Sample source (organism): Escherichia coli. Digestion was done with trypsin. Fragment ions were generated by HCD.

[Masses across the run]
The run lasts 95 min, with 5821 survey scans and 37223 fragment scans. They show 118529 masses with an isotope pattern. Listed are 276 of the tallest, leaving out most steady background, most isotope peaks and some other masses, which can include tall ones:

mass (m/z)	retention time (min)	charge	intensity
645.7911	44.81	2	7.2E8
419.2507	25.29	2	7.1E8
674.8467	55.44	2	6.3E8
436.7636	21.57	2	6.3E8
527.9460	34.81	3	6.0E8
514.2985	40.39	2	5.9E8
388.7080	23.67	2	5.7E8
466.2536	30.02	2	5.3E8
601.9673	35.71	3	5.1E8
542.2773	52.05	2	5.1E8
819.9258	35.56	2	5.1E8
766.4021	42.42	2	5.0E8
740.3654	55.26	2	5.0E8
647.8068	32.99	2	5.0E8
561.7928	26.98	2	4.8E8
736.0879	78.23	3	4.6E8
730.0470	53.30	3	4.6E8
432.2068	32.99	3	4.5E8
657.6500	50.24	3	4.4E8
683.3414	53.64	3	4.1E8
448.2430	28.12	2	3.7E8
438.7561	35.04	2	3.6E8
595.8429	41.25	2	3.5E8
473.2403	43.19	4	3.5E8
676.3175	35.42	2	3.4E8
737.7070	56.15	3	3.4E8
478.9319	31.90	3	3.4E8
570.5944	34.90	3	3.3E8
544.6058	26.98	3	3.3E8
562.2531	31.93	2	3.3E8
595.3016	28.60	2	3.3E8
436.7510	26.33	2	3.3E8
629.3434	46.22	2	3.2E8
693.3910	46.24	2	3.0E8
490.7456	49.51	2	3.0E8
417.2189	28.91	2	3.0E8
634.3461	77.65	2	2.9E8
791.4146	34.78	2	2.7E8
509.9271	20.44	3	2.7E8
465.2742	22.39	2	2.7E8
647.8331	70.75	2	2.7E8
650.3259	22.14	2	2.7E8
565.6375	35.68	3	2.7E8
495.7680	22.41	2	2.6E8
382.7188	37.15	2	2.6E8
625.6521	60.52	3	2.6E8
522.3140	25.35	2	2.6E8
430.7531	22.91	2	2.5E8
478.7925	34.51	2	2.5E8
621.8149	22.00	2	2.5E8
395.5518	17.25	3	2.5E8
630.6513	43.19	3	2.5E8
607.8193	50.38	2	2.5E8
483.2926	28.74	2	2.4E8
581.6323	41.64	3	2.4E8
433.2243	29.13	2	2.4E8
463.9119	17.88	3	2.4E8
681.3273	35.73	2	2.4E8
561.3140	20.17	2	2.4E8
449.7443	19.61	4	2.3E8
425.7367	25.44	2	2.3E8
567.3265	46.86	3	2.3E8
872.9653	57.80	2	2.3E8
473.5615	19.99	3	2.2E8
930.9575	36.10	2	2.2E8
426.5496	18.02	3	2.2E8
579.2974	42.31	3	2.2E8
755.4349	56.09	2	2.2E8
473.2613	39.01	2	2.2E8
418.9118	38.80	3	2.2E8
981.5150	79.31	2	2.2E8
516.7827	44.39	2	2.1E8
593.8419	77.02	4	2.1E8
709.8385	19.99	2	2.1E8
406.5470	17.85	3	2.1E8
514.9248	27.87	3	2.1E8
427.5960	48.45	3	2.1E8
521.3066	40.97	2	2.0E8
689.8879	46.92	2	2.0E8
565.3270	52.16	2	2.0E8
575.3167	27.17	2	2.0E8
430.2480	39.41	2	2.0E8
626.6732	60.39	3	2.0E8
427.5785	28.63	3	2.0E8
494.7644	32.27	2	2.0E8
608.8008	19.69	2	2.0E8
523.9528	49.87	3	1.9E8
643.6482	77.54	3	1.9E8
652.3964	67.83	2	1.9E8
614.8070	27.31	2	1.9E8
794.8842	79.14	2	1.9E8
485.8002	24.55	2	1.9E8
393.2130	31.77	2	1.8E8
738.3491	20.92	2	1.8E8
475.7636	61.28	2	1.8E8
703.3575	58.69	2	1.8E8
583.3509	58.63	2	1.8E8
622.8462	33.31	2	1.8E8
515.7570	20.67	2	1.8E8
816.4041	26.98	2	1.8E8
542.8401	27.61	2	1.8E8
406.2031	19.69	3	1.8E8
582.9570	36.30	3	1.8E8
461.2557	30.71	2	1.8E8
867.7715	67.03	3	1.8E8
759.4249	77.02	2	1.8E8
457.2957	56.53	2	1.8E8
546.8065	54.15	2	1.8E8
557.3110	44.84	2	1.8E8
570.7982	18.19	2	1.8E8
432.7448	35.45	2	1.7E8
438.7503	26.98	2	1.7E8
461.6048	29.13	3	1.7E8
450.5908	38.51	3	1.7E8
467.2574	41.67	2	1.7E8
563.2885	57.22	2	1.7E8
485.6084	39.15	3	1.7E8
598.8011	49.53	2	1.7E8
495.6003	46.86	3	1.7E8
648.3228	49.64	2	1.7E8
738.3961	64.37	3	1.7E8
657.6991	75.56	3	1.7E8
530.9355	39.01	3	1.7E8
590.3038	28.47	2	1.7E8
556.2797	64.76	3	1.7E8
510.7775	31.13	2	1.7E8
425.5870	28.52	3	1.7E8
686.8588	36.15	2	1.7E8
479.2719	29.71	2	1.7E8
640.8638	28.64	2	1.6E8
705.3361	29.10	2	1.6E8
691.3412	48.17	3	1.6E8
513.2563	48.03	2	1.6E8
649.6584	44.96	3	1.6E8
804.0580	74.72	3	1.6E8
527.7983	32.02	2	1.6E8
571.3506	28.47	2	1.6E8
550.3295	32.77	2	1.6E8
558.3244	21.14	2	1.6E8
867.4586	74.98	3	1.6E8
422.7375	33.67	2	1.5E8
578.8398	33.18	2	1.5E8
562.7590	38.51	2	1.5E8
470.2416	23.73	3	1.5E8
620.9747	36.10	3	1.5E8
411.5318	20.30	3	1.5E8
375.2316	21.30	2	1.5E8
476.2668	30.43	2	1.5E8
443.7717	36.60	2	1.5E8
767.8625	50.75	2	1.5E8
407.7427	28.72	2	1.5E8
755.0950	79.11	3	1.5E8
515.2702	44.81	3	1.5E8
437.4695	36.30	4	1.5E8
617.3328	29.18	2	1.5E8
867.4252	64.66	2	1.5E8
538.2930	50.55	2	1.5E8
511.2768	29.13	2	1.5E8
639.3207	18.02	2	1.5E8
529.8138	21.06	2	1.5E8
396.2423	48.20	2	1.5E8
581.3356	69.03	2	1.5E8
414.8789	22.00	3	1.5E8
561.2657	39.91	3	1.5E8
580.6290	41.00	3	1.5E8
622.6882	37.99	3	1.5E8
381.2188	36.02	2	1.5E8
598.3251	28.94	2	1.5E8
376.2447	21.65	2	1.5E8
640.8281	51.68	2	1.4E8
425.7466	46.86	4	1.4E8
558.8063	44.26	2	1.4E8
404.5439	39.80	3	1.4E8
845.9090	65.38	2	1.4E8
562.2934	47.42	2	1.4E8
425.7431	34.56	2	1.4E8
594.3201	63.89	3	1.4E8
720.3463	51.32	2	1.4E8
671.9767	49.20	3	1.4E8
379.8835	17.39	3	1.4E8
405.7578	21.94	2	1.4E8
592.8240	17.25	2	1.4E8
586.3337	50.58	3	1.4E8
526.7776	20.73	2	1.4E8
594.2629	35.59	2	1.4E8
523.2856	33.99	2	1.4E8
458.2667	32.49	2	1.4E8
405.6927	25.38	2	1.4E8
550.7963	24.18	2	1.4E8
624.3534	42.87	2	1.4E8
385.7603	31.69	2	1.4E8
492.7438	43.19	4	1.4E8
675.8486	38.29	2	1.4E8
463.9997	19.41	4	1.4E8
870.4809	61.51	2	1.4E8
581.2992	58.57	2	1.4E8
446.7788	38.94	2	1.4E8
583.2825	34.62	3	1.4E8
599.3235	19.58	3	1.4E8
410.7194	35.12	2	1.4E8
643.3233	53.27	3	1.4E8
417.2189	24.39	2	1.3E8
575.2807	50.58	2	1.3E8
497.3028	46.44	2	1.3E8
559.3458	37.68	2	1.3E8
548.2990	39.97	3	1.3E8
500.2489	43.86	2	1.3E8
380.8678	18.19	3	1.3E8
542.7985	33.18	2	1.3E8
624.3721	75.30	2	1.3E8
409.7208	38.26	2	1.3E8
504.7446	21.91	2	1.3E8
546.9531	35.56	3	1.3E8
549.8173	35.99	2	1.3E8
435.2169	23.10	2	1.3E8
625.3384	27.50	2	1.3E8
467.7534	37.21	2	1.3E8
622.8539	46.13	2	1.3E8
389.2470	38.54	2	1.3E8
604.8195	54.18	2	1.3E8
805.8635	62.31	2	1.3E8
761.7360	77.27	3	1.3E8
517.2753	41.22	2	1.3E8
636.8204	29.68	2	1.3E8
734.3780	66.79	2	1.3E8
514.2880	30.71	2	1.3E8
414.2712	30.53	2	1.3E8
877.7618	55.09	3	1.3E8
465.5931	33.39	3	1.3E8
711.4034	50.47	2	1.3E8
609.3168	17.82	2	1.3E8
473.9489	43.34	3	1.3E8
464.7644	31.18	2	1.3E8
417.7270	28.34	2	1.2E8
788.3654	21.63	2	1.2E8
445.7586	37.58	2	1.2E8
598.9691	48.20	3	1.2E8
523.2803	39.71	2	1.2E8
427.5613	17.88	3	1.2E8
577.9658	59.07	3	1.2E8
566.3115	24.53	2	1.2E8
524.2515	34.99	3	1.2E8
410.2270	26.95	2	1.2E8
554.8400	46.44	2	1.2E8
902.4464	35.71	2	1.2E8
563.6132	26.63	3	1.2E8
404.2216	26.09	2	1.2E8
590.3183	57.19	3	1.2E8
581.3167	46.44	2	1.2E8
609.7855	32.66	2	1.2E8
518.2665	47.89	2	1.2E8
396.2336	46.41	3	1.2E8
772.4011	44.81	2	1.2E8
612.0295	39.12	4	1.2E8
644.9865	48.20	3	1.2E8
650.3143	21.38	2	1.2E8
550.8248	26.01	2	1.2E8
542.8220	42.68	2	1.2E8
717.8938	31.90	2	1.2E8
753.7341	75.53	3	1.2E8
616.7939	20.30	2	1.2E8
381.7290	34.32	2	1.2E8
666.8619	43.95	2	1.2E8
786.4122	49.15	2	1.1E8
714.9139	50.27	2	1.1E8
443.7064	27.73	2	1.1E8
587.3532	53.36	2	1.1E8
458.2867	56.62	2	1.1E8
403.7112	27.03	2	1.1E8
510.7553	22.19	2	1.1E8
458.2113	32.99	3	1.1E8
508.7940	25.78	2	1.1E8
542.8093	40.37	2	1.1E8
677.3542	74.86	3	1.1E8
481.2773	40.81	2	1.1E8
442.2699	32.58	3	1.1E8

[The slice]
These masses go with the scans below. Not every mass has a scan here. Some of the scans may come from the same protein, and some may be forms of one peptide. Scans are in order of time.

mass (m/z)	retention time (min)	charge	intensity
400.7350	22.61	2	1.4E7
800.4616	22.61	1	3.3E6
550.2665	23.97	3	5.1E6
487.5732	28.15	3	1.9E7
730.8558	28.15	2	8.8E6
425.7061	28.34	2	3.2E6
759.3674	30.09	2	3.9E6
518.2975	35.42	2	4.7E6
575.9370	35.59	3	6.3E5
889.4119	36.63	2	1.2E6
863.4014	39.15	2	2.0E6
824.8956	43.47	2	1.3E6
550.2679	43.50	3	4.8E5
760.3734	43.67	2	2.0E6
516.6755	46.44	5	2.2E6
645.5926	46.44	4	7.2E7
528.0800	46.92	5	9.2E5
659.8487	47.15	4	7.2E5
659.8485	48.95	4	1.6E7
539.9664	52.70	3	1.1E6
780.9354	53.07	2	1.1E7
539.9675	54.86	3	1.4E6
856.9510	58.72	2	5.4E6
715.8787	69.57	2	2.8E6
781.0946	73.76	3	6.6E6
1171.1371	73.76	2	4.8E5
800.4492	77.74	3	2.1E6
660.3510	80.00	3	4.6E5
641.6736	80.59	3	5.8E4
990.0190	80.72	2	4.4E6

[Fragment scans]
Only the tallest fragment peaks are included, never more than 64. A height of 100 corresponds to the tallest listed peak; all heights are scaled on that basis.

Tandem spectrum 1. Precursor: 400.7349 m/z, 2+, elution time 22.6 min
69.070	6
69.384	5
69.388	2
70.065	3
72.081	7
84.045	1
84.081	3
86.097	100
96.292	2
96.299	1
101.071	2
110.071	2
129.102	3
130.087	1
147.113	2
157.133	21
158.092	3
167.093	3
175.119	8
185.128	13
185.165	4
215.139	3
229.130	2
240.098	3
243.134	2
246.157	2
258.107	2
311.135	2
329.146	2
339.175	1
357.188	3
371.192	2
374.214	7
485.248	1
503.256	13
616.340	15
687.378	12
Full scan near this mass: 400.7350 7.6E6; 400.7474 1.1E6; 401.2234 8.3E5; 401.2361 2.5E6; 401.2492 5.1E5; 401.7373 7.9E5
Interpreted peaks: 175.119 -> y1; 246.157 -> y2; 374.214 -> y3; 503.256 -> y4; 616.340 -> y5; 687.378 -> y6; 185.128 -> b2; 158.092 -> y1-NH3; 229.130 -> y2-NH3; 357.188 -> y3-NH3; 485.248 -> y4-H2O; 157.133 -> a2; 215.139 -> internal IE-CO; 240.098 -> internal EQ-H2O; 243.134 -> internal IE; 258.107 -> internal EQ; 311.135 -> internal EQA-H2O; 329.146 -> internal EQA; 371.192 -> internal IEQ; 84.045 -> immonium E-H2O; 86.097 -> immonium L/I; 101.071 -> immonium Q
Ranked matches: {"IAIEQAR": "98%"}
From: Chaperone protein ClpB (clpB, P63285) (or a close relative)

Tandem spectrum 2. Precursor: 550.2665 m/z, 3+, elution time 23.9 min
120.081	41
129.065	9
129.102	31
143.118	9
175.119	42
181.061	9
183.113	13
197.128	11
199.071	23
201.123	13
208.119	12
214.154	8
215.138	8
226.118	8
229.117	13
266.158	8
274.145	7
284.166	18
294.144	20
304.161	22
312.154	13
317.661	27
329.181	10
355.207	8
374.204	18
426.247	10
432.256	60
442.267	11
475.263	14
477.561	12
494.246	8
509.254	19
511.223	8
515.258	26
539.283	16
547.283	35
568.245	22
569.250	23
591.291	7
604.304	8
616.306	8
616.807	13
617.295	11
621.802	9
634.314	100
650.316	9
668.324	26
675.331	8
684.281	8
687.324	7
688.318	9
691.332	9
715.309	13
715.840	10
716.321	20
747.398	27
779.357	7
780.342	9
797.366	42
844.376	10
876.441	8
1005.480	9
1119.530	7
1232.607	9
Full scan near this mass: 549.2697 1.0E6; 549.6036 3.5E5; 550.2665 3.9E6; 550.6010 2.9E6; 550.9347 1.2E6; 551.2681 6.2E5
Interpreted peaks: 175.119 -> y1; 304.161 -> y2; 432.256 -> y3; 547.283 -> y4; 274.145 -> y4^2; 634.314 -> y5; 317.661 -> y5^2; 747.398 -> y6; 374.204 -> y6^2; 876.441 -> y7; 1005.480 -> y8; 1119.530 -> y9; 1232.607 -> y10; 616.807 -> y10^2; 208.119 -> y3-NH3^2; 616.306 -> y5-H2O; 143.118 -> a1; 183.113 -> internal LS-H2O; 201.123 -> internal LS
Ranked matches: {"[+57.0215]-LDMLNEELSDKER": "55%", "LDM[+57.0215]LNEELSDKER": "20%"}
Positional isomers that this scan does not fully resolve.
From: Chaperone protein ClpB (clpB, P63285), if the peptide is right

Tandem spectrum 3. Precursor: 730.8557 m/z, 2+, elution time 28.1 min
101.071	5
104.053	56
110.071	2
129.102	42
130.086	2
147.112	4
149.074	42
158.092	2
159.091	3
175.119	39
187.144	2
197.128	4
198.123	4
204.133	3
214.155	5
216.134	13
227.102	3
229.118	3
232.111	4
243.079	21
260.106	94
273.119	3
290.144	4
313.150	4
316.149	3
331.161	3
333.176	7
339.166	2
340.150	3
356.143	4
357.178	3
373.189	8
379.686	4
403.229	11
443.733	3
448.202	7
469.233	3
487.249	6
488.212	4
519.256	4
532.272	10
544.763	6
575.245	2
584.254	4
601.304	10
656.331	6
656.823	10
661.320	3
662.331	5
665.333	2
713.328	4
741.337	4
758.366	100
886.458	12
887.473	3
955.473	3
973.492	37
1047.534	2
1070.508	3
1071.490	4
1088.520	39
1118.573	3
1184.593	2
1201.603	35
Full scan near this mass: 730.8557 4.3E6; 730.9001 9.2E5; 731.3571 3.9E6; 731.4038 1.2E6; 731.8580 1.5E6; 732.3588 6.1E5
Interpreted peaks: 175.119 -> y1; 290.144 -> y2; 403.229 -> y3; 532.272 -> y4; 661.320 -> y5; 758.366 -> y6; 379.686 -> y6^2; 886.458 -> y7; 443.733 -> y7^2; 973.492 -> y8; 487.249 -> y8^2; 1088.520 -> y9; 544.763 -> y9^2; 1201.603 -> y10; 601.304 -> y10^2; 665.333 -> y11^2; 260.106 -> b2; 373.189 -> b3; 488.212 -> b4; 575.245 -> b5; 158.092 -> y1-NH3; 273.119 -> y2-NH3; 741.337 -> y6-NH3; 955.473 -> y8-H2O; 1070.508 -> y9-H2O; 1071.490 -> y9-NH3; 656.331 -> y11-H2O^2; 656.823 -> y11-NH3^2; 243.079 -> b2-NH3; 232.111 -> a2; 198.123 -> internal SK-H2O; 216.134 -> internal SK; 227.102 -> internal PE; 229.118 -> internal ID; 313.150 -> internal DSK-H2O; 316.149 -> internal IDS; 331.161 -> internal DSK; 356.143 -> internal PEE; 357.178 -> internal QID; 584.254 -> internal PEELD; 101.071 -> immonium Q; 104.053 -> immonium M
Ranked matches: {"MQIDSKPEELDR": "99%"}
From: Chaperone protein ClpB (clpB, P63285)

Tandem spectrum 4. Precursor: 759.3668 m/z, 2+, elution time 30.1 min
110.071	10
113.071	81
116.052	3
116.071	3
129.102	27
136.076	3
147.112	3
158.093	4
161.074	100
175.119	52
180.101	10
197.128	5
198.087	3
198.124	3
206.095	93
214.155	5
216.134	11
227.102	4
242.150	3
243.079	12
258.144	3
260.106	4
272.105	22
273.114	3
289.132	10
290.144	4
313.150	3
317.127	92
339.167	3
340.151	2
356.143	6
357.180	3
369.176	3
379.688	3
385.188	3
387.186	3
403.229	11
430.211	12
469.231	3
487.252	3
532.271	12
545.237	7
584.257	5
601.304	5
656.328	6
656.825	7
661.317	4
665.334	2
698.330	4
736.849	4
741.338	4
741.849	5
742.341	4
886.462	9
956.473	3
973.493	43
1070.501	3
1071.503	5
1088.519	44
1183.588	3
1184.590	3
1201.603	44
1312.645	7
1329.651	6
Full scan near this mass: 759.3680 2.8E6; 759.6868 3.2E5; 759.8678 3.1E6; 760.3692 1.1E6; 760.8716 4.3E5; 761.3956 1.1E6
Compared with scan 3, the neutral mass is about 57.02 Da heavier. Shared peaks include scan 3's y6^2, y7, y8, y8^2, y9, y10, y10^2 and y11^2. Shifted by that mass: scan 3's b2 to 317.127, b3 to 430.211, b4 to 545.237.
Interpreted peaks: 175.119 -> y1; 290.144 -> y2; 403.229 -> y3; 532.271 -> y4; 661.317 -> y5; 379.688 -> y6^2; 886.462 -> y7; 973.493 -> y8; 487.252 -> y8^2; 1088.519 -> y9; 1201.603 -> y10; 601.304 -> y10^2; 1329.651 -> y11; 665.334 -> y11^2; 317.127 -> b2; 430.211 -> b3; 545.237 -> b4; 158.093 -> y1-NH3; 741.338 -> y6-NH3; 956.473 -> y8-NH3; 1070.501 -> y9-H2O; 1183.588 -> y10-H2O; 1312.645 -> y11-NH3; 656.328 -> y11-H2O^2; 656.825 -> y11-NH3^2; 161.074 -> a1; 289.132 -> a2; 198.124 -> internal SK-H2O; 214.155 -> internal QI-CO; 216.134 -> internal SK; 227.102 -> internal PE; 242.150 -> internal QI; 356.143 -> internal PEE; 469.231 -> internal PEEL; 584.257 -> internal PEELD; 1184.590 -> y10-H2O isotope
Ranked matches: {"[+57.0215]-MQIDSKPEELDR": "90%"}
From: Chaperone protein ClpB (clpB, P63285)

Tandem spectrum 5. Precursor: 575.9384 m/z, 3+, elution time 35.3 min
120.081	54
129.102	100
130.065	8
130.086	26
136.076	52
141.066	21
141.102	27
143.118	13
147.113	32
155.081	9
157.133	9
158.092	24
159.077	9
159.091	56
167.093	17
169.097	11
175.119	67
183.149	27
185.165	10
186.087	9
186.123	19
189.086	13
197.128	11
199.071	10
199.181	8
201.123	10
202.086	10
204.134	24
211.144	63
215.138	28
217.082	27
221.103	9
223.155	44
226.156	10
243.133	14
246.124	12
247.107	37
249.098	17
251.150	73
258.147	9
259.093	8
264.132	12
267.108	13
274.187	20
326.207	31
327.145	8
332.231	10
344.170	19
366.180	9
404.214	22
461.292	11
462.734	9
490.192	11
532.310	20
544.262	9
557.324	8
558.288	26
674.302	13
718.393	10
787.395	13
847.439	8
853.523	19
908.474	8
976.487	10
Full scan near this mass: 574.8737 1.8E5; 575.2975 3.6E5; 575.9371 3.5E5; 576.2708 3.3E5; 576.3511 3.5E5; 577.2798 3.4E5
Interpreted peaks: 147.113 -> y1; 532.310 -> y4; 718.393 -> y5; 847.439 -> y6; 976.487 -> y7; 129.102 -> y1-H2O; 130.086 -> y1-NH3; 258.147 -> y2-H2O; 544.262 -> y8-H2O^2; 490.192 -> b4-H2O; 264.132 -> a2; 136.076 -> immonium Y; 159.091 -> immonium W
Ranked matches: {"QYSELEEEWK[+57.0215]AEK": "35%", "QYSELEEEWKAE[+57.0215]K": "35%"}
Positional isomers that this scan does not fully resolve.
From: Chaperone protein ClpB (clpB, P63285), if the peptide is right

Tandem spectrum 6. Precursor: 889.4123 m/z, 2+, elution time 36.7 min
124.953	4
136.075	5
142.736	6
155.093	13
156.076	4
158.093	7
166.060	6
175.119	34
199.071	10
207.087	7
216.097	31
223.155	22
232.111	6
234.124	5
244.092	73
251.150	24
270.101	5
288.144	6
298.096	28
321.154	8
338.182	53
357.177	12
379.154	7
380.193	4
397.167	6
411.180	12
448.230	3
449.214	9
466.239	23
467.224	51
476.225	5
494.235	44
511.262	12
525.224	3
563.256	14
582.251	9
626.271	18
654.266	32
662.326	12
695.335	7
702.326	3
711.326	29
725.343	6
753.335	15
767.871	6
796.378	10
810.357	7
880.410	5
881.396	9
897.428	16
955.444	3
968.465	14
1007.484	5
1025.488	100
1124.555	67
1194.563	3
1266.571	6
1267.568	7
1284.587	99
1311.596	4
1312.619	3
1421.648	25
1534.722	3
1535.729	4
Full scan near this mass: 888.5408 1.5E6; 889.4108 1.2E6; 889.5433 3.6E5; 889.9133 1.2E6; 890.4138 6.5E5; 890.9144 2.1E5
Interpreted peaks: 175.119 -> y1; 338.182 -> y2; 467.224 -> y3; 582.251 -> y4; 695.335 -> y5; 796.378 -> y6; 897.428 -> y7; 449.214 -> y7^2; 968.465 -> y8; 1025.488 -> y9; 1124.555 -> y10; 1284.587 -> y11; 1421.648 -> y12; 711.326 -> y12^2; 1534.722 -> y13; 767.871 -> y13^2; 244.092 -> b2; 357.177 -> b3; 494.235 -> b4; 654.266 -> b5; 753.335 -> b6; 810.357 -> b7; 881.396 -> b8; 1311.596 -> b12; 158.093 -> y1-NH3; 321.154 -> y2-NH3; 1007.484 -> y9-H2O; 1266.571 -> y11-H2O; 1267.568 -> y11-NH3; 702.326 -> y12-H2O^2; 476.225 -> b4-H2O; 216.097 -> a2; 466.239 -> a4; 626.271 -> a5; 725.343 -> a6; 880.410 -> precursor-H2O^2; 223.155 -> internal LH-CO; 251.150 -> internal LH; 270.101 -> internal HC[+57.0215]-CO; 298.096 -> internal HC[+57.0215]; 380.193 -> internal ELH; 397.167 -> internal HC[+57.0215]V; 411.180 -> internal LHC[+57.0215]; 136.075 -> immonium Y; 1535.729 -> y13 isotope
Ranked matches: {"[+57.0215]-GELHC[+57.0215]VGATTLDEYR": "75%"}
From: Chaperone protein ClpB (clpB, P63285), if the peptide is right

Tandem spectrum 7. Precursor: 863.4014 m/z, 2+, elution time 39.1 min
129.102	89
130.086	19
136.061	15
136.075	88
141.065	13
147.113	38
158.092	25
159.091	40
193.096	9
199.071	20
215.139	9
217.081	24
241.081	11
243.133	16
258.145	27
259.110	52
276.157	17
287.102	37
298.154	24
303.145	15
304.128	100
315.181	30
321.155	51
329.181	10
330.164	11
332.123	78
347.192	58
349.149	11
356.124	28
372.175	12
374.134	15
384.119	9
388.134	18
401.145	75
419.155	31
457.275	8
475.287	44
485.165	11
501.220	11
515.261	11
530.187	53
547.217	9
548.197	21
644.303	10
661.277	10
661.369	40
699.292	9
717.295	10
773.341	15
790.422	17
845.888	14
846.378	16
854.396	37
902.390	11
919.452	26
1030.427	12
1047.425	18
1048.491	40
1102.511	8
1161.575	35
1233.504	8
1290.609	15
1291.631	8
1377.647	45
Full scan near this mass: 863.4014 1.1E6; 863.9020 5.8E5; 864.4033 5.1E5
Interpreted peaks: none
Ranked matches: no peptide assigned

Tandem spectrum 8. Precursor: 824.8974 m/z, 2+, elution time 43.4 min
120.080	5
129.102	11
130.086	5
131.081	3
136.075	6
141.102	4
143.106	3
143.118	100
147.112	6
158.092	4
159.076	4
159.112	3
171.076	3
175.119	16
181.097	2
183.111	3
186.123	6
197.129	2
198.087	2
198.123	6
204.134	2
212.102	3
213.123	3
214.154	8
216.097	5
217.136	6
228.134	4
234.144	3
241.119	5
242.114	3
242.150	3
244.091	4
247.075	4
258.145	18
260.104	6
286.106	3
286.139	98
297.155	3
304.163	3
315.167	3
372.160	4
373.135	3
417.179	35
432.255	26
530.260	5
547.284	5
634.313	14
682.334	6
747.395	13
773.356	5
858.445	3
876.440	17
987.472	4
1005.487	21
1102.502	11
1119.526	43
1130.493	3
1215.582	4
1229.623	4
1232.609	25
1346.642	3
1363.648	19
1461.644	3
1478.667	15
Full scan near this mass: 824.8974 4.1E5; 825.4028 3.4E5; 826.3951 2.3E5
Interpreted peaks: 175.119 -> y1; 304.163 -> y2; 432.255 -> y3; 547.284 -> y4; 634.313 -> y5; 747.395 -> y6; 876.440 -> y7; 1005.487 -> y8; 1119.526 -> y9; 1232.609 -> y10; 1363.648 -> y11; 682.334 -> y11^2; 1478.667 -> y12; 286.139 -> b2; 417.179 -> b3; 530.260 -> b4; 773.356 -> b6; 1102.502 -> b9; 158.092 -> y1-NH3; 858.445 -> y7-H2O; 987.472 -> y8-H2O; 1215.582 -> y10-NH3; 1346.642 -> y11-NH3; 1461.644 -> y12-NH3; 143.118 -> a1; 258.145 -> a2; 216.097 -> internal NE-CO; 228.134 -> internal LN; 244.091 -> internal NE; 247.075 -> internal DM; 373.135 -> internal NEE
Ranked matches: {"[+57.0215]-LDMLNEELSDKER": "90%"}
From: Chaperone protein ClpB (clpB, P63285)

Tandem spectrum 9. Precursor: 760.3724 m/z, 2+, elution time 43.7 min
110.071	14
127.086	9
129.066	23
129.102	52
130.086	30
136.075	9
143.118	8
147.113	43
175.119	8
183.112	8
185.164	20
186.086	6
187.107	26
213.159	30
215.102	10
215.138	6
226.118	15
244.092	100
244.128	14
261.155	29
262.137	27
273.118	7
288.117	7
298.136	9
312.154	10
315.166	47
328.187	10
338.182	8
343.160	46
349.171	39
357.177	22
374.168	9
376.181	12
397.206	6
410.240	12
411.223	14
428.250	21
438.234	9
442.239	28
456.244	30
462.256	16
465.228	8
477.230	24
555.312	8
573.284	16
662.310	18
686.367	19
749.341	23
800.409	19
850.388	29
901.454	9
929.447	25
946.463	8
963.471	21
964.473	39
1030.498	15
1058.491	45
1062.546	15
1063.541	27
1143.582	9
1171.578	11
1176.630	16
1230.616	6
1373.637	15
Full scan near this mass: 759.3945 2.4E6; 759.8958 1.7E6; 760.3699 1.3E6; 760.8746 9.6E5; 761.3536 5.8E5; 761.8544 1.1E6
Interpreted peaks: 147.113 -> y1; 262.137 -> y2; 349.171 -> y3; 462.256 -> y4; 442.239 -> b3; 573.284 -> b4; 686.367 -> b5; 800.409 -> b6; 929.447 -> b7; 465.228 -> b7^2; 1058.491 -> b8; 1171.578 -> b9; 1373.637 -> b11; 129.102 -> y1-H2O; 130.086 -> y1-NH3; 244.128 -> y2-H2O; 901.454 -> a7; 1030.498 -> a8; 1143.582 -> a9; 357.177 -> internal LNE
Ranked matches: {"[+57.0215]-RLDMLNEELSDK": "45%", "RLD[+57.0215]MLNEELSDK": "15%"}
Positional isomers that this scan does not fully resolve.
From: Chaperone protein ClpB (clpB, P63285), if the peptide is right

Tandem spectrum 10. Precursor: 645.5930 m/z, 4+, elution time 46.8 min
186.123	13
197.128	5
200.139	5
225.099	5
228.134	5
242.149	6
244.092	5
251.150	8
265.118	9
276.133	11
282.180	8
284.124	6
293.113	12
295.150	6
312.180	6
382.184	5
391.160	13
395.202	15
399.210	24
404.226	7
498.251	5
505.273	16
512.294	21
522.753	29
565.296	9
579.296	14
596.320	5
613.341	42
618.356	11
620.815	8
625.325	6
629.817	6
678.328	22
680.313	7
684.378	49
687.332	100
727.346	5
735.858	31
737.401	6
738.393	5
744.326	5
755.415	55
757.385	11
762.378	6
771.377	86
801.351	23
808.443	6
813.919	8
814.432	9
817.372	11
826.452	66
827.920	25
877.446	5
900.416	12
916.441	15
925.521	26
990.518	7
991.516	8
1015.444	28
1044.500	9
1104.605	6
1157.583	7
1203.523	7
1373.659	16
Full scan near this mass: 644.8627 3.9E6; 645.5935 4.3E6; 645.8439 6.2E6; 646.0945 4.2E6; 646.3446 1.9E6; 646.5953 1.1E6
Interpreted peaks: 312.180 -> y2; 399.210 -> y3; 512.294 -> y4; 613.341 -> y5; 684.378 -> y6; 755.415 -> y7; 826.452 -> y8; 925.521 -> y9; 293.113 -> b2; 680.313 -> b5; 817.372 -> b6; 916.441 -> b7; 1044.500 -> b8; 522.753 -> b8^2; 1157.583 -> b9; 579.296 -> b9^2; 629.817 -> b10^2; 1373.659 -> b11; 687.332 -> b11^2; 735.858 -> b12^2; 771.377 -> b13^2; 827.920 -> b14^2; 877.446 -> b15^2; 295.150 -> y2-NH3; 382.184 -> y3-NH3; 596.320 -> y5-NH3; 737.401 -> y7-H2O; 738.393 -> y7-NH3; 808.443 -> y8-H2O; 620.815 -> b10-H2O^2; 678.328 -> b11-H2O^2; 727.346 -> b12-NH3^2; 762.378 -> b13-H2O^2; 265.118 -> a2; 200.139 -> internal VQ-CO; 225.099 -> internal SH; 228.134 -> internal VQ; 242.149 -> internal QI; 251.150 -> internal LH; 282.180 -> internal PAI; 284.124 -> internal DPA
Ranked matches: {"YELHHHVQITDPAIVAAATLSHR": "99%"}
From: Chaperone protein ClpB (clpB, P63285)

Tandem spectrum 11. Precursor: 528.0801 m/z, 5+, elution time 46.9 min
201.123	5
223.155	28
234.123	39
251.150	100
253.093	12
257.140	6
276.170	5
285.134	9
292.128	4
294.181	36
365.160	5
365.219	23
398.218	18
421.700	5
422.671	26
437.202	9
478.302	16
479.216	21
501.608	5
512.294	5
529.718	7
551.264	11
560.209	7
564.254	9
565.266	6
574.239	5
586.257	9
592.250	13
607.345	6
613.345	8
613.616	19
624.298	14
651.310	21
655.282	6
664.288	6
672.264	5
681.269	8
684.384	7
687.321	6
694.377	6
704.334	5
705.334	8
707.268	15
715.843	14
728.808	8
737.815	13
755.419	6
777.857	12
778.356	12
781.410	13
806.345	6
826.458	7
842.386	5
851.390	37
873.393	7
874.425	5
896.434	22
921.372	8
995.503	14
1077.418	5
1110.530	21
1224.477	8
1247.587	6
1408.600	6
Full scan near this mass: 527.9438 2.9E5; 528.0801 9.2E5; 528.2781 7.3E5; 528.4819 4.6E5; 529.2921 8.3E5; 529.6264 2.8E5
Interpreted peaks: 512.294 -> y4; 613.345 -> y5; 684.384 -> y6; 755.419 -> y7; 826.458 -> y8; 551.264 -> b8^2; 715.843 -> b11^2
Ranked matches: {"YELH[+57.0215]HHVQITDPAIVAAATLSHR": "10%", "YELHH[+57.0215]HVQITDPAIVAAATLSHR": "10%", "YELHHH[+57.0215]VQITDPAIVAAATLSHR": "10%", "[+57.0215]-YELHHHVQITDPAIVAAATLSHR": "5%"}
Positional isomers that this scan does not fully resolve.
From: Chaperone protein ClpB (clpB, P63285), if the peptide is right

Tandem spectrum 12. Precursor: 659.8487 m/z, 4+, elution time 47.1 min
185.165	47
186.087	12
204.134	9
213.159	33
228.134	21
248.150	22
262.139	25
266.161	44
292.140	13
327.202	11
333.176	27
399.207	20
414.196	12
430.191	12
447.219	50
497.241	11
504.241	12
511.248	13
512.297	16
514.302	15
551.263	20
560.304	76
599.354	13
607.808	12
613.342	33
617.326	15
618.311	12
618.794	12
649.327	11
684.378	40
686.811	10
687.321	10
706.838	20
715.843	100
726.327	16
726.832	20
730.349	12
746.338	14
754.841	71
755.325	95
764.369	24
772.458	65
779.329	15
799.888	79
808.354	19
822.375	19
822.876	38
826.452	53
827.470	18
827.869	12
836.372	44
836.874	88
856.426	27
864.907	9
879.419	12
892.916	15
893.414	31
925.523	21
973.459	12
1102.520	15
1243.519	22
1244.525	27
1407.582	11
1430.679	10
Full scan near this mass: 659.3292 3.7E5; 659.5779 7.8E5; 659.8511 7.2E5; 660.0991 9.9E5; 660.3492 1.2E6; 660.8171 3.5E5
Interpreted peaks: 399.207 -> y3; 512.297 -> y4; 613.342 -> y5; 684.378 -> y6; 826.452 -> y8; 925.523 -> y9; 292.140 -> b6^3; 973.459 -> b7; 551.263 -> b8^2; 607.808 -> b9^2; 1430.679 -> b11; 715.843 -> b11^2; 764.369 -> b12^2; 799.888 -> b13^2; 856.426 -> b14^2; 649.327 -> b10-H2O^2; 706.838 -> b11-H2O^2
Ranked matches: {"YELH[+57.0215]HHVQITDPAIVAAATLSHR": "20%", "YELHH[+57.0215]HVQITDPAIVAAATLSHR": "20%", "YELHHH[+57.0215]VQITDPAIVAAATLSHR": "20%", "[+57.0215]-YELHHHVQITDPAIVAAATLSHR": "10%"}
Positional isomers that this scan does not fully resolve.
From: Chaperone protein ClpB (clpB, P63285), if the peptide is right

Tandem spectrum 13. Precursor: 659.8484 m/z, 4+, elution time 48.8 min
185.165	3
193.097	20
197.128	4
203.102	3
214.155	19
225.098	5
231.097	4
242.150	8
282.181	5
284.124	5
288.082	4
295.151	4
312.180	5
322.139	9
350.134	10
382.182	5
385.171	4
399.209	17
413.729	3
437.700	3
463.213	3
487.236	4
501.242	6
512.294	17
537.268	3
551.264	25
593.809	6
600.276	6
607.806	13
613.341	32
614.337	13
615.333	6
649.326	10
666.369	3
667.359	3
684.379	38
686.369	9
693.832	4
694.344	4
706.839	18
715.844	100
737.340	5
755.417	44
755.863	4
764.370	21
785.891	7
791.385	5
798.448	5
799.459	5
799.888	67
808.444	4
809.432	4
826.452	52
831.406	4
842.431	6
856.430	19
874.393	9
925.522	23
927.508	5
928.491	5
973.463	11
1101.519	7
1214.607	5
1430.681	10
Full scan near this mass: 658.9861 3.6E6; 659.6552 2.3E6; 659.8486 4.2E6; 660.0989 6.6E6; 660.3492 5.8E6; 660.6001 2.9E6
Relative to scan 10, the neutral mass is about 57.02 Da heavier. Recurring here: scan 10's y2, y3, y4, y5, y6, y7, y8 and y9. Shifted by that mass: scan 10's b2 to 350.134, b5 to 737.340, b6 to 874.393, b7 to 973.463, b8 to 1101.519.
Interpreted peaks: 312.180 -> y2; 399.209 -> y3; 512.294 -> y4; 613.341 -> y5; 684.379 -> y6; 755.417 -> y7; 826.452 -> y8; 413.729 -> y8^2; 925.522 -> y9; 350.134 -> b2; 600.276 -> b4; 737.340 -> b5; 874.393 -> b6; 437.700 -> b6^2; 973.463 -> b7; 487.236 -> b7^2; 1101.519 -> b8; 551.264 -> b8^2; 1214.607 -> b9; 607.806 -> b9^2; 1430.681 -> b11; 715.844 -> b11^2; 764.370 -> b12^2; 799.888 -> b13^2; 856.430 -> b14^2; 295.151 -> y2-NH3; 382.182 -> y3-NH3; 666.369 -> y6-H2O; 808.444 -> y8-H2O; 809.432 -> y8-NH3; 649.326 -> b10-H2O^2; 706.839 -> b11-H2O^2; 755.863 -> b12-NH3^2; 193.097 -> a1; 322.139 -> a2; 214.155 -> internal QI-CO; 225.098 -> internal SH; 242.150 -> internal QI; 282.181 -> internal PAI; 284.124 -> internal DPA; 385.171 -> internal TDPA
Ranked matches: {"[+57.0215]-YELHHHVQITDPAIVAAATLSHR": "70%"}
From: Chaperone protein ClpB (clpB, P63285), if the peptide is right

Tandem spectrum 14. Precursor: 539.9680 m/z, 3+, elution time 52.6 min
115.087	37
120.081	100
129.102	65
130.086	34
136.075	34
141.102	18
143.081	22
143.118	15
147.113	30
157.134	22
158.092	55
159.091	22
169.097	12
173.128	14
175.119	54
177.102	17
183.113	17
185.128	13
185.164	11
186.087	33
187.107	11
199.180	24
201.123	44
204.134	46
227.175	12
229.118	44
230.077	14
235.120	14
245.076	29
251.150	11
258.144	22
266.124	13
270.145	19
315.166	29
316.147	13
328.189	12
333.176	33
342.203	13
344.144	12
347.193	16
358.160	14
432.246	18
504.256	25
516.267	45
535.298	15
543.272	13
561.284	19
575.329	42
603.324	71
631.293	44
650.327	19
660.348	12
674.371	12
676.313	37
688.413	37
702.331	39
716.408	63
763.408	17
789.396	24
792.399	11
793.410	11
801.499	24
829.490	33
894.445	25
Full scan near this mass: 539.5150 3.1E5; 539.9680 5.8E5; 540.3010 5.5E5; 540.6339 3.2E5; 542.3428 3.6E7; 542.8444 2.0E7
Interpreted peaks: 147.113 -> y1; 333.176 -> y2; 432.246 -> y3; 561.284 -> y4; 676.313 -> y5; 789.396 -> y6; 504.256 -> b4; 603.324 -> b5; 716.408 -> b6; 829.490 -> b7; 129.102 -> y1-H2O; 130.086 -> y1-NH3; 315.166 -> y2-H2O; 316.147 -> y2-NH3; 543.272 -> y4-H2O; 575.329 -> a5; 688.413 -> a6; 801.499 -> a7; 342.203 -> internal LLD; 344.144 -> internal DEV; 358.160 -> internal LDE; 136.075 -> immonium Y
Ranked matches: {"RPYSVILLDEVE[+57.0215]K": "70%", "RPYSVILLDEVEK[+57.0215]": "5%"}
Positional isomers that this scan does not fully resolve.
From: Chaperone protein ClpB (clpB, P63285), if the peptide is right

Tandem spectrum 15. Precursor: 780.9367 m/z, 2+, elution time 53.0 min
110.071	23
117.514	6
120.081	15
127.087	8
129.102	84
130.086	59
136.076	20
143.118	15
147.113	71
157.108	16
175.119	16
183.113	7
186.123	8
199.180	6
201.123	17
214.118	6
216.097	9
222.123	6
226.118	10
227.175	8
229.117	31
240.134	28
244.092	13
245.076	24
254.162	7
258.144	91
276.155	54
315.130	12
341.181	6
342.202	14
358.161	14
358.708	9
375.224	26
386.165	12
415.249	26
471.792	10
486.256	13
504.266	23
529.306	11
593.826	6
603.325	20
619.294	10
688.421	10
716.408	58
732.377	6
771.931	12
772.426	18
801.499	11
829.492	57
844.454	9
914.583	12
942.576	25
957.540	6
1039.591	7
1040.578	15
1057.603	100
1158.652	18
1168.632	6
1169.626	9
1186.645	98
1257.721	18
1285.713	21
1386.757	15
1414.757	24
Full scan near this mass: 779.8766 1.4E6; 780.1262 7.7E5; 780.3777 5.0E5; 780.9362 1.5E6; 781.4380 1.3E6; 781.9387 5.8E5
Interpreted peaks: 147.113 -> y1; 276.155 -> y2; 375.224 -> y3; 619.294 -> y5; 732.377 -> y6; 254.162 -> b2; 603.325 -> b5; 716.408 -> b6; 358.708 -> b6^2; 829.492 -> b7; 415.249 -> b7^2; 942.576 -> b8; 471.792 -> b8^2; 1057.603 -> b9; 529.306 -> b9^2; 1186.645 -> b10; 593.826 -> b10^2; 1285.713 -> b11; 1414.757 -> b12; 129.102 -> y1-H2O; 130.086 -> y1-NH3; 258.144 -> y2-H2O; 486.256 -> y4-H2O; 1386.757 -> y12-H2O; 1039.591 -> b9-H2O; 1040.578 -> b9-NH3; 1168.632 -> b10-H2O; 1169.626 -> b10-NH3; 801.499 -> a7; 914.583 -> a8; 1158.652 -> a10; 1257.721 -> a11; 771.931 -> precursor-H2O^2; 772.426 -> precursor-NH3^2; 199.180 -> internal IL-CO; 201.123 -> internal LD-CO; 227.175 -> internal IL; 229.117 -> internal LD; 245.076 -> internal DE; 342.202 -> internal LLD; 358.161 -> internal LDE; 136.076 -> immonium Y
Ranked matches: {"RPYSVILLDEVEK": "55%", "RPYVSILLDEVEK": "45%"}
Two adjacent residues could be the other way round.
From: Chaperone protein ClpB (clpB, P63285), if the peptide is right

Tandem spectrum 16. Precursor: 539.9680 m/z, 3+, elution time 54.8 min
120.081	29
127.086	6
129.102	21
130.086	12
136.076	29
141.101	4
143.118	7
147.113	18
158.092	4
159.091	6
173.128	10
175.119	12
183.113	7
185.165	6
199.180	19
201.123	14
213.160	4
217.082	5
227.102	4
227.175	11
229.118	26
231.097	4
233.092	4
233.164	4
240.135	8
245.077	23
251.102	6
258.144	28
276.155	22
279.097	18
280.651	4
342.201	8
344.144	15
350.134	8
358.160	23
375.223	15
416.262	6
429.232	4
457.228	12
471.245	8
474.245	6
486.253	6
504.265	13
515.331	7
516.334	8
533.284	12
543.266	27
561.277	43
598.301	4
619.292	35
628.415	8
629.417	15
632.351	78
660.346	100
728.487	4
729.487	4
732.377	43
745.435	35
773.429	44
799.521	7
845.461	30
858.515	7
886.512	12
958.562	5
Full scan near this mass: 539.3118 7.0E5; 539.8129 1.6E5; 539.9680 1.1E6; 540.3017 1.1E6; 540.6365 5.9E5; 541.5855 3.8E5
Interpreted peaks: 147.113 -> y1; 276.155 -> y2; 375.223 -> y3; 504.265 -> y4; 619.292 -> y5; 732.377 -> y6; 845.461 -> y7; 474.245 -> b3; 561.277 -> b4; 660.346 -> b5; 773.429 -> b6; 886.512 -> b7; 129.102 -> y1-H2O; 130.086 -> y1-NH3; 258.144 -> y2-H2O; 486.253 -> y4-H2O; 543.266 -> b4-H2O; 533.284 -> a4; 632.351 -> a5; 745.435 -> a6; 858.515 -> a7; 185.165 -> internal VI-CO; 199.180 -> internal IL-CO; 201.123 -> internal LD-CO; 213.160 -> internal VI; 217.082 -> internal DE-CO; 227.175 -> internal IL; 229.118 -> internal LD; 233.092 -> internal YS-H2O; 245.077 -> internal DE; 251.102 -> internal YS; 342.201 -> internal LLD; 344.144 -> internal DEV; 358.160 -> internal LDE; 457.228 -> internal LDEV; 471.245 -> internal LLDE; 136.076 -> immonium Y
Ranked matches: {"[+57.0215]-RPYSVILLDEVEK": "70%"}
From: Chaperone protein ClpB (clpB, P63285), if the peptide is right

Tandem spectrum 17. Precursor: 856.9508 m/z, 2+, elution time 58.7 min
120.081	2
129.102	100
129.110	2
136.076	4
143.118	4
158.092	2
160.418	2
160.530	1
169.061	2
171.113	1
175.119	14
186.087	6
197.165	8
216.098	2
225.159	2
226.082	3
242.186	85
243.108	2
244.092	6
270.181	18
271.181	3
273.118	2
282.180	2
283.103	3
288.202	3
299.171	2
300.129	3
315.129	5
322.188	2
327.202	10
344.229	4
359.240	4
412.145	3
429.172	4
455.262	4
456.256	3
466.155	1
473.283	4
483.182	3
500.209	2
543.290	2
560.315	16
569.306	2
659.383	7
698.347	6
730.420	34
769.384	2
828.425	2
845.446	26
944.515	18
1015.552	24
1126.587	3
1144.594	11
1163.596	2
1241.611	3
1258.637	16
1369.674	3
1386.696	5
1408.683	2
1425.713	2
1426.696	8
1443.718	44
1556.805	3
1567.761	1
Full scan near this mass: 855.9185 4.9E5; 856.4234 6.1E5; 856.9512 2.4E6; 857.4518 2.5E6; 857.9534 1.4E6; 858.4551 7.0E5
Interpreted peaks: 175.119 -> y1; 288.202 -> y2; 359.240 -> y3; 473.283 -> y4; 560.315 -> y5; 659.383 -> y6; 730.420 -> y7; 845.446 -> y8; 944.515 -> y9; 1015.552 -> y10; 1144.594 -> y11; 1258.637 -> y12; 1386.696 -> y13; 1443.718 -> y14; 1556.805 -> y15; 270.181 -> b2; 327.202 -> b3; 455.262 -> b4; 569.306 -> b5; 698.347 -> b6; 769.384 -> b7; 158.092 -> y1-NH3; 456.256 -> y4-NH3; 543.290 -> y5-NH3; 828.425 -> y8-NH3; 1126.587 -> y11-H2O; 1241.611 -> y12-NH3; 1369.674 -> y13-NH3; 1426.696 -> y14-NH3; 129.102 -> a1; 242.186 -> a2; 143.118 -> internal IG-CO; 171.113 -> internal IG; 186.087 -> internal GQ; 216.098 -> internal NE-CO; 226.082 -> internal NE-H2O; 243.108 -> internal QN; 244.092 -> internal NE; 273.118 -> internal SNA; 299.171 -> internal IGQ; 300.129 -> internal GQN; 315.129 -> internal NEA; 429.172 -> internal GQNE
Ranked matches: {"[+57.0215]-VIGQNEAVDAVSNAIR": "85%"}
From: Chaperone protein ClpB (clpB, P63285)

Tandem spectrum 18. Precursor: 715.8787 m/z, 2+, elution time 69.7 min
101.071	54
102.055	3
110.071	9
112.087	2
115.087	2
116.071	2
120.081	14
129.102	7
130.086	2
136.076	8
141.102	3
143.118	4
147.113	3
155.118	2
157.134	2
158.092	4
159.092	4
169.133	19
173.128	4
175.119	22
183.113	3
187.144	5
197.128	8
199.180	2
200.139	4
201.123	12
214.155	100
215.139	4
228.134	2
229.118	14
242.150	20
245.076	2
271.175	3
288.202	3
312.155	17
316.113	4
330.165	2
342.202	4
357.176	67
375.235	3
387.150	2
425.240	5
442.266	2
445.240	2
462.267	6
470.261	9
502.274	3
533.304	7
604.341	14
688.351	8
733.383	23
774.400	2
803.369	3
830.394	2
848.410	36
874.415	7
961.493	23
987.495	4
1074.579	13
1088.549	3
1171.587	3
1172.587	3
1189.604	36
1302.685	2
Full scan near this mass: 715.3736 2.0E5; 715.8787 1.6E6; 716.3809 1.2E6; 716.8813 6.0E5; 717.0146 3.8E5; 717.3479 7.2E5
Interpreted peaks: 175.119 -> y1; 288.202 -> y2; 375.235 -> y3; 462.267 -> y4; 533.304 -> y5; 604.341 -> y6; 733.383 -> y7; 848.410 -> y8; 961.493 -> y9; 1074.579 -> y10; 1189.604 -> y11; 1302.685 -> y12; 242.150 -> b2; 357.176 -> b3; 470.261 -> b4; 158.092 -> y1-NH3; 271.175 -> y2-NH3; 445.240 -> y4-NH3; 830.394 -> y8-H2O; 1171.587 -> y11-H2O; 1172.587 -> y11-NH3; 101.071 -> a1; 214.155 -> a2; 442.266 -> a4; 173.128 -> internal SI-CO; 183.113 -> internal SI-H2O; 201.123 -> internal SI; 229.118 -> internal ID; 245.076 -> internal DE; 316.113 -> internal DEA; 342.202 -> internal IDL; 387.150 -> internal DEAA; 102.055 -> immonium E; 112.087 -> immonium R-NH3
Ranked matches: {"[+57.0215]-AIDLIDEAASSIR": "80%"}
From: Chaperone protein ClpB (clpB, P63285), if the peptide is right

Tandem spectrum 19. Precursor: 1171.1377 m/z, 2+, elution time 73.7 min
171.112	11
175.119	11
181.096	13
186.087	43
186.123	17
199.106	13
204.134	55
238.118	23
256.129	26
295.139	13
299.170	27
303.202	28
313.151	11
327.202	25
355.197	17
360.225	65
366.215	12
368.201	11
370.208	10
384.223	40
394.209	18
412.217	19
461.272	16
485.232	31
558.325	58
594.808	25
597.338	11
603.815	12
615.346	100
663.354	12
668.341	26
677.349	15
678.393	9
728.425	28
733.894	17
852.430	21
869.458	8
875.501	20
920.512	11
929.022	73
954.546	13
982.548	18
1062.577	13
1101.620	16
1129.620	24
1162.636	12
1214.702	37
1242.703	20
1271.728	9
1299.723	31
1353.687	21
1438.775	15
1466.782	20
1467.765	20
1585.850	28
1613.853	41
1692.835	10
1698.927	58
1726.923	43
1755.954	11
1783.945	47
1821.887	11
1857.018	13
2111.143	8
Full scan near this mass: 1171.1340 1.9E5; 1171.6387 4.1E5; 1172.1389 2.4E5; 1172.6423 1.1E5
Interpreted peaks: 204.134 -> y2; 303.202 -> y3; 360.225 -> y4; 461.272 -> y5; 558.325 -> y6; 615.346 -> y7; 728.425 -> y8; 875.501 -> y9; 1857.018 -> y18; 929.022 -> y18^2; 186.087 -> b2; 299.170 -> b3; 370.208 -> b4; 485.232 -> b5; 852.430 -> b8; 1062.577 -> b10; 603.815 -> b12^2; 1353.687 -> b13; 677.349 -> b13^2; 1466.782 -> b14; 733.894 -> b14^2; 1613.853 -> b15; 1726.923 -> b16; 1783.945 -> b17; 186.123 -> y2-H2O; 597.338 -> y7-H2O; 920.512 -> y18-NH3^2; 594.808 -> b12-H2O^2; 668.341 -> b13-H2O^2; 1438.775 -> a14; 1585.850 -> a15; 1698.927 -> a16; 1755.954 -> a17; 1162.636 -> precursor-NH3^2; 171.112 -> internal GL; 181.096 -> internal PT-H2O; 199.106 -> internal PT; 238.118 -> internal GPT-H2O; 256.129 -> internal GPT; 313.151 -> internal GPTG; 355.197 -> internal PIGS; 368.201 -> internal PNR; 412.217 -> internal PTGVG
Ranked matches: {"[+57.0215]-AGLADPNRPIGSFLFLGPTGVGK": "50%"}
From: Chaperone protein ClpB (clpB, P63285), if the peptide is right

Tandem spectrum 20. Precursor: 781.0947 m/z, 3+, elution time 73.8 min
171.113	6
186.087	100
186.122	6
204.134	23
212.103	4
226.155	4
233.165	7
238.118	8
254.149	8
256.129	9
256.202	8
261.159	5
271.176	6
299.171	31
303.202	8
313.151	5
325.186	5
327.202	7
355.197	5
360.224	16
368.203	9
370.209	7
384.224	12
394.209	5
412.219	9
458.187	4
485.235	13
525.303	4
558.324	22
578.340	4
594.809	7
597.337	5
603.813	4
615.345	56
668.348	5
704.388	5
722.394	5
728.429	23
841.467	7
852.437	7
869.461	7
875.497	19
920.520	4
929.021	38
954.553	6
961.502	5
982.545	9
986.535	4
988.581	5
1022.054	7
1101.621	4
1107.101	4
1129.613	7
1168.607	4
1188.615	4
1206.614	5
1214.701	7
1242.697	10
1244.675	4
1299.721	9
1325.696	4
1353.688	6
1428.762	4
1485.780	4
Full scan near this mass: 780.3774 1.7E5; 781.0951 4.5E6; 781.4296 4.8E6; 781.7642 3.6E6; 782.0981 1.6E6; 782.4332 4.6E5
Interpreted peaks: 204.134 -> y2; 303.202 -> y3; 360.224 -> y4; 558.324 -> y6; 615.345 -> y7; 728.429 -> y8; 875.497 -> y9; 988.581 -> y10; 929.021 -> y18^2; 986.535 -> y19^2; 1022.054 -> y20^2; 1107.101 -> y22^2; 186.087 -> b2; 299.171 -> b3; 370.209 -> b4; 485.235 -> b5; 852.437 -> b8; 1206.614 -> b12; 603.813 -> b12^2; 1353.688 -> b13; 186.122 -> y2-H2O; 597.337 -> y7-H2O; 1188.615 -> b12-H2O; 594.809 -> b12-H2O^2; 668.348 -> b13-H2O^2; 271.176 -> a3; 1325.696 -> a13; 171.113 -> internal GL; 212.103 -> internal PN; 233.165 -> internal FL-CO; 238.118 -> internal GPT-H2O; 256.129 -> internal GPT; 261.159 -> internal FL; 313.151 -> internal GPTG; 355.197 -> internal PIGS; 368.203 -> internal PNR; 412.219 -> internal PTGVG; 578.340 -> internal PNRPI
Ranked matches: {"[+57.0215]-AGLADPNRPIGSFLFLGPTGVGK": "85%"}
From: Chaperone protein ClpB (clpB, P63285)

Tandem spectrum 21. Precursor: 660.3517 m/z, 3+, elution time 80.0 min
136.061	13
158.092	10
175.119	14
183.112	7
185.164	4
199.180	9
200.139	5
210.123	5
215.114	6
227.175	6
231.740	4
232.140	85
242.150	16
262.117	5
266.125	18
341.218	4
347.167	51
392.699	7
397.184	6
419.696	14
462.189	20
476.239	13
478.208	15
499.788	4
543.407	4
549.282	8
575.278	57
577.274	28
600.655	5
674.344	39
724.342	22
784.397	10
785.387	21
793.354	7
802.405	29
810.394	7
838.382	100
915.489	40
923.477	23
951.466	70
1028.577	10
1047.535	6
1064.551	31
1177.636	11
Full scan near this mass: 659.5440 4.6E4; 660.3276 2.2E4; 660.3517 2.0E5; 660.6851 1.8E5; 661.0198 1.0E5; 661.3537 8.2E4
Interpreted peaks: 175.119 -> y1; 232.140 -> y2; 347.167 -> y3; 462.189 -> y4; 575.278 -> y5; 674.344 -> y6; 802.405 -> y7; 915.489 -> y8; 1028.577 -> y9; 266.125 -> b2; 478.208 -> b4; 577.274 -> b5; 724.342 -> b6; 838.382 -> b7; 419.696 -> b7^2; 951.466 -> b8; 476.239 -> b8^2; 1064.551 -> b9; 1177.636 -> b10; 158.092 -> y1-NH3; 215.114 -> y2-NH3; 784.397 -> y7-H2O; 785.387 -> y7-NH3; 392.699 -> y7-H2O^2; 1047.535 -> b9-NH3; 810.394 -> a7; 923.477 -> a8; 199.180 -> internal IL-CO; 227.175 -> internal IL; 242.150 -> internal LQ; 262.117 -> internal FN; 341.218 -> internal NIL
Ranked matches: {"[+57.0215]-AHPDVFNILLQVLDDGR": "50%", "AH[+57.0215]PDVFNILLQVLDDGR": "20%"}
Positional isomers that this scan does not fully resolve.
From: Chaperone protein ClpB (clpB, P63285), if the peptide is right

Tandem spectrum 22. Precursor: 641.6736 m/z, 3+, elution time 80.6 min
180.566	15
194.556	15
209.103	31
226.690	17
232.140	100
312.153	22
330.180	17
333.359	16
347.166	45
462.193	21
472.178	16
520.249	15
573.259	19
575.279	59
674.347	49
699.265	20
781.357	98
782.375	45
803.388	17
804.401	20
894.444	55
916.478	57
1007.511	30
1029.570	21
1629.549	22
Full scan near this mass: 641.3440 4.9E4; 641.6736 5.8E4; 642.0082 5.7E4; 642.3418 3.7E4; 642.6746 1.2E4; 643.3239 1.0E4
Interpreted peaks: 232.140 -> y2; 347.166 -> y3; 462.193 -> y4; 575.279 -> y5; 674.347 -> y6; 803.388 -> y7; 916.478 -> y8; 209.103 -> b2; 520.249 -> b5; 781.357 -> b7; 894.444 -> b8; 312.153 -> internal PDV
Ranked matches: {"AHPDVFNILLQ[+0.9840]VLDDGR": "99%"}
From: Chaperone protein ClpB (clpB, P63285)

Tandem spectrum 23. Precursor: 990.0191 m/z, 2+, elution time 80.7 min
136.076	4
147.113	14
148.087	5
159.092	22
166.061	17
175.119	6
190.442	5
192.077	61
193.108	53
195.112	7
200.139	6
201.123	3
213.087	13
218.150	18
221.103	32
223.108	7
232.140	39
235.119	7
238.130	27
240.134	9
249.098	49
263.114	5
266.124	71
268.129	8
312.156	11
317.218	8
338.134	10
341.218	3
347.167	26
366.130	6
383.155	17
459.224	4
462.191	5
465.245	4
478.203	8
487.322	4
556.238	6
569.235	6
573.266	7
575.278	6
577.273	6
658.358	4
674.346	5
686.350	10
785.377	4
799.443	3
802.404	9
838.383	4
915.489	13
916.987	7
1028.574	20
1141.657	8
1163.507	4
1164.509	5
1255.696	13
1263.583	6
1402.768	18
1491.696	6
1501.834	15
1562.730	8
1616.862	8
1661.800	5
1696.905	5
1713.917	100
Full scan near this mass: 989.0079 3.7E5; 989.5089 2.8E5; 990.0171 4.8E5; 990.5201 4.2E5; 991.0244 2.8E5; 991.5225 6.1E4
Interpreted peaks: 175.119 -> y1; 232.140 -> y2; 347.167 -> y3; 462.191 -> y4; 575.278 -> y5; 674.346 -> y6; 802.404 -> y7; 915.489 -> y8; 1028.574 -> y9; 1141.657 -> y10; 1255.696 -> y11; 1402.768 -> y12; 1501.834 -> y13; 1616.862 -> y14; 1713.917 -> y15; 266.124 -> b2; 478.203 -> b4; 577.273 -> b5; 838.383 -> b7; 785.377 -> y7-NH3; 916.987 -> y16-H2O^2; 238.130 -> a2; 213.087 -> internal PD; 235.119 -> internal HP; 312.156 -> internal PDV; 341.218 -> internal NIL; 459.224 -> internal PDVF; 573.266 -> internal PDVFN; 686.350 -> internal PDVFNI
Ranked matches: {"[+57.0215]-AHPDVFNILLQVLDDGR": "45%", "AH[+57.0215]PDVFNILLQVLDDGR": "30%"}
Positional isomers that this scan does not fully resolve.
From: Chaperone protein ClpB (clpB, P63285), if the peptide is right

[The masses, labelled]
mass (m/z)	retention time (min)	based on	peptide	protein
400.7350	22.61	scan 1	IAIEQAR	clpB (or a close relative)
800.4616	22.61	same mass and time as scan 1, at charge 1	IAIEQAR	clpB (or a close relative)
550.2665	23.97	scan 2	[+57.0215]-LDMLNEELSDKER (uncertain)	clpB, if the peptide is right
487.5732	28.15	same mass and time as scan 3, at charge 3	MQIDSKPEELDR	clpB
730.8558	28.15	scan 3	MQIDSKPEELDR	clpB
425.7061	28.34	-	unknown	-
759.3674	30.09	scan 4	[+57.0215]-MQIDSKPEELDR	clpB
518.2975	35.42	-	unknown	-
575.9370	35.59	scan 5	QYSELEEEWK[+57.0215]AEK (only a guess)	clpB, if the peptide is right
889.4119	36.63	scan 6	[+57.0215]-GELHC[+57.0215]VGATTLDEYR (uncertain)	clpB, if the peptide is right
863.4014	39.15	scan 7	unknown	-
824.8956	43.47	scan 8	[+57.0215]-LDMLNEELSDKER	clpB
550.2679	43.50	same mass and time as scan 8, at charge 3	[+57.0215]-LDMLNEELSDKER	clpB
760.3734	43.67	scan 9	[+57.0215]-RLDMLNEELSDK (only a guess)	clpB, if the peptide is right
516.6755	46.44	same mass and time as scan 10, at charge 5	YELHHHVQITDPAIVAAATLSHR	clpB
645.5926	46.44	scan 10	YELHHHVQITDPAIVAAATLSHR	clpB
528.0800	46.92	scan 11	YELH[+57.0215]HHVQITDPAIVAAATLSHR (only a guess)	clpB, if the peptide is right
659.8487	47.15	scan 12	YELH[+57.0215]HHVQITDPAIVAAATLSHR (only a guess)	clpB, if the peptide is right
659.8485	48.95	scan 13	[+57.0215]-YELHHHVQITDPAIVAAATLSHR (uncertain)	clpB, if the peptide is right
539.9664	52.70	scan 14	RPYSVILLDEVE[+57.0215]K (uncertain)	clpB, if the peptide is right
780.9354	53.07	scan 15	RPYSVILLDEVEK (uncertain)	clpB, if the peptide is right
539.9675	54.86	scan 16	[+57.0215]-RPYSVILLDEVEK (uncertain)	clpB, if the peptide is right
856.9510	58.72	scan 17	[+57.0215]-VIGQNEAVDAVSNAIR	clpB
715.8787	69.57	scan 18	[+57.0215]-AIDLIDEAASSIR (uncertain)	clpB, if the peptide is right
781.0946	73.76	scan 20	[+57.0215]-AGLADPNRPIGSFLFLGPTGVGK	clpB
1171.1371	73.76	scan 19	[+57.0215]-AGLADPNRPIGSFLFLGPTGVGK (only a guess)	clpB, if the peptide is right
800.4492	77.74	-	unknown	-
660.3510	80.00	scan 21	[+57.0215]-AHPDVFNILLQVLDDGR (uncertain)	clpB, if the peptide is right
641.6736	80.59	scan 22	AHPDVFNILLQ[+0.9840]VLDDGR	clpB
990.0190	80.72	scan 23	[+57.0215]-AHPDVFNILLQVLDDGR (only a guess)	clpB, if the peptide is right

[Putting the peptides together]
- Scans 1, 3, 4, 8, 10, 17, 20 and 22: 7 peptides of Chaperone protein ClpB (clpB, P63285). These scans cover residues 357-379, 403-414, 441-453, 484-490, 570-585, 589-611 and 682-698 of its 857 residues. 1 of the peptides could also come from a close relative. Scans 2, 5, 6, 9, 11, 12, 13, 14, 15, 16, 18, 19, 21 and 23 may belong here too.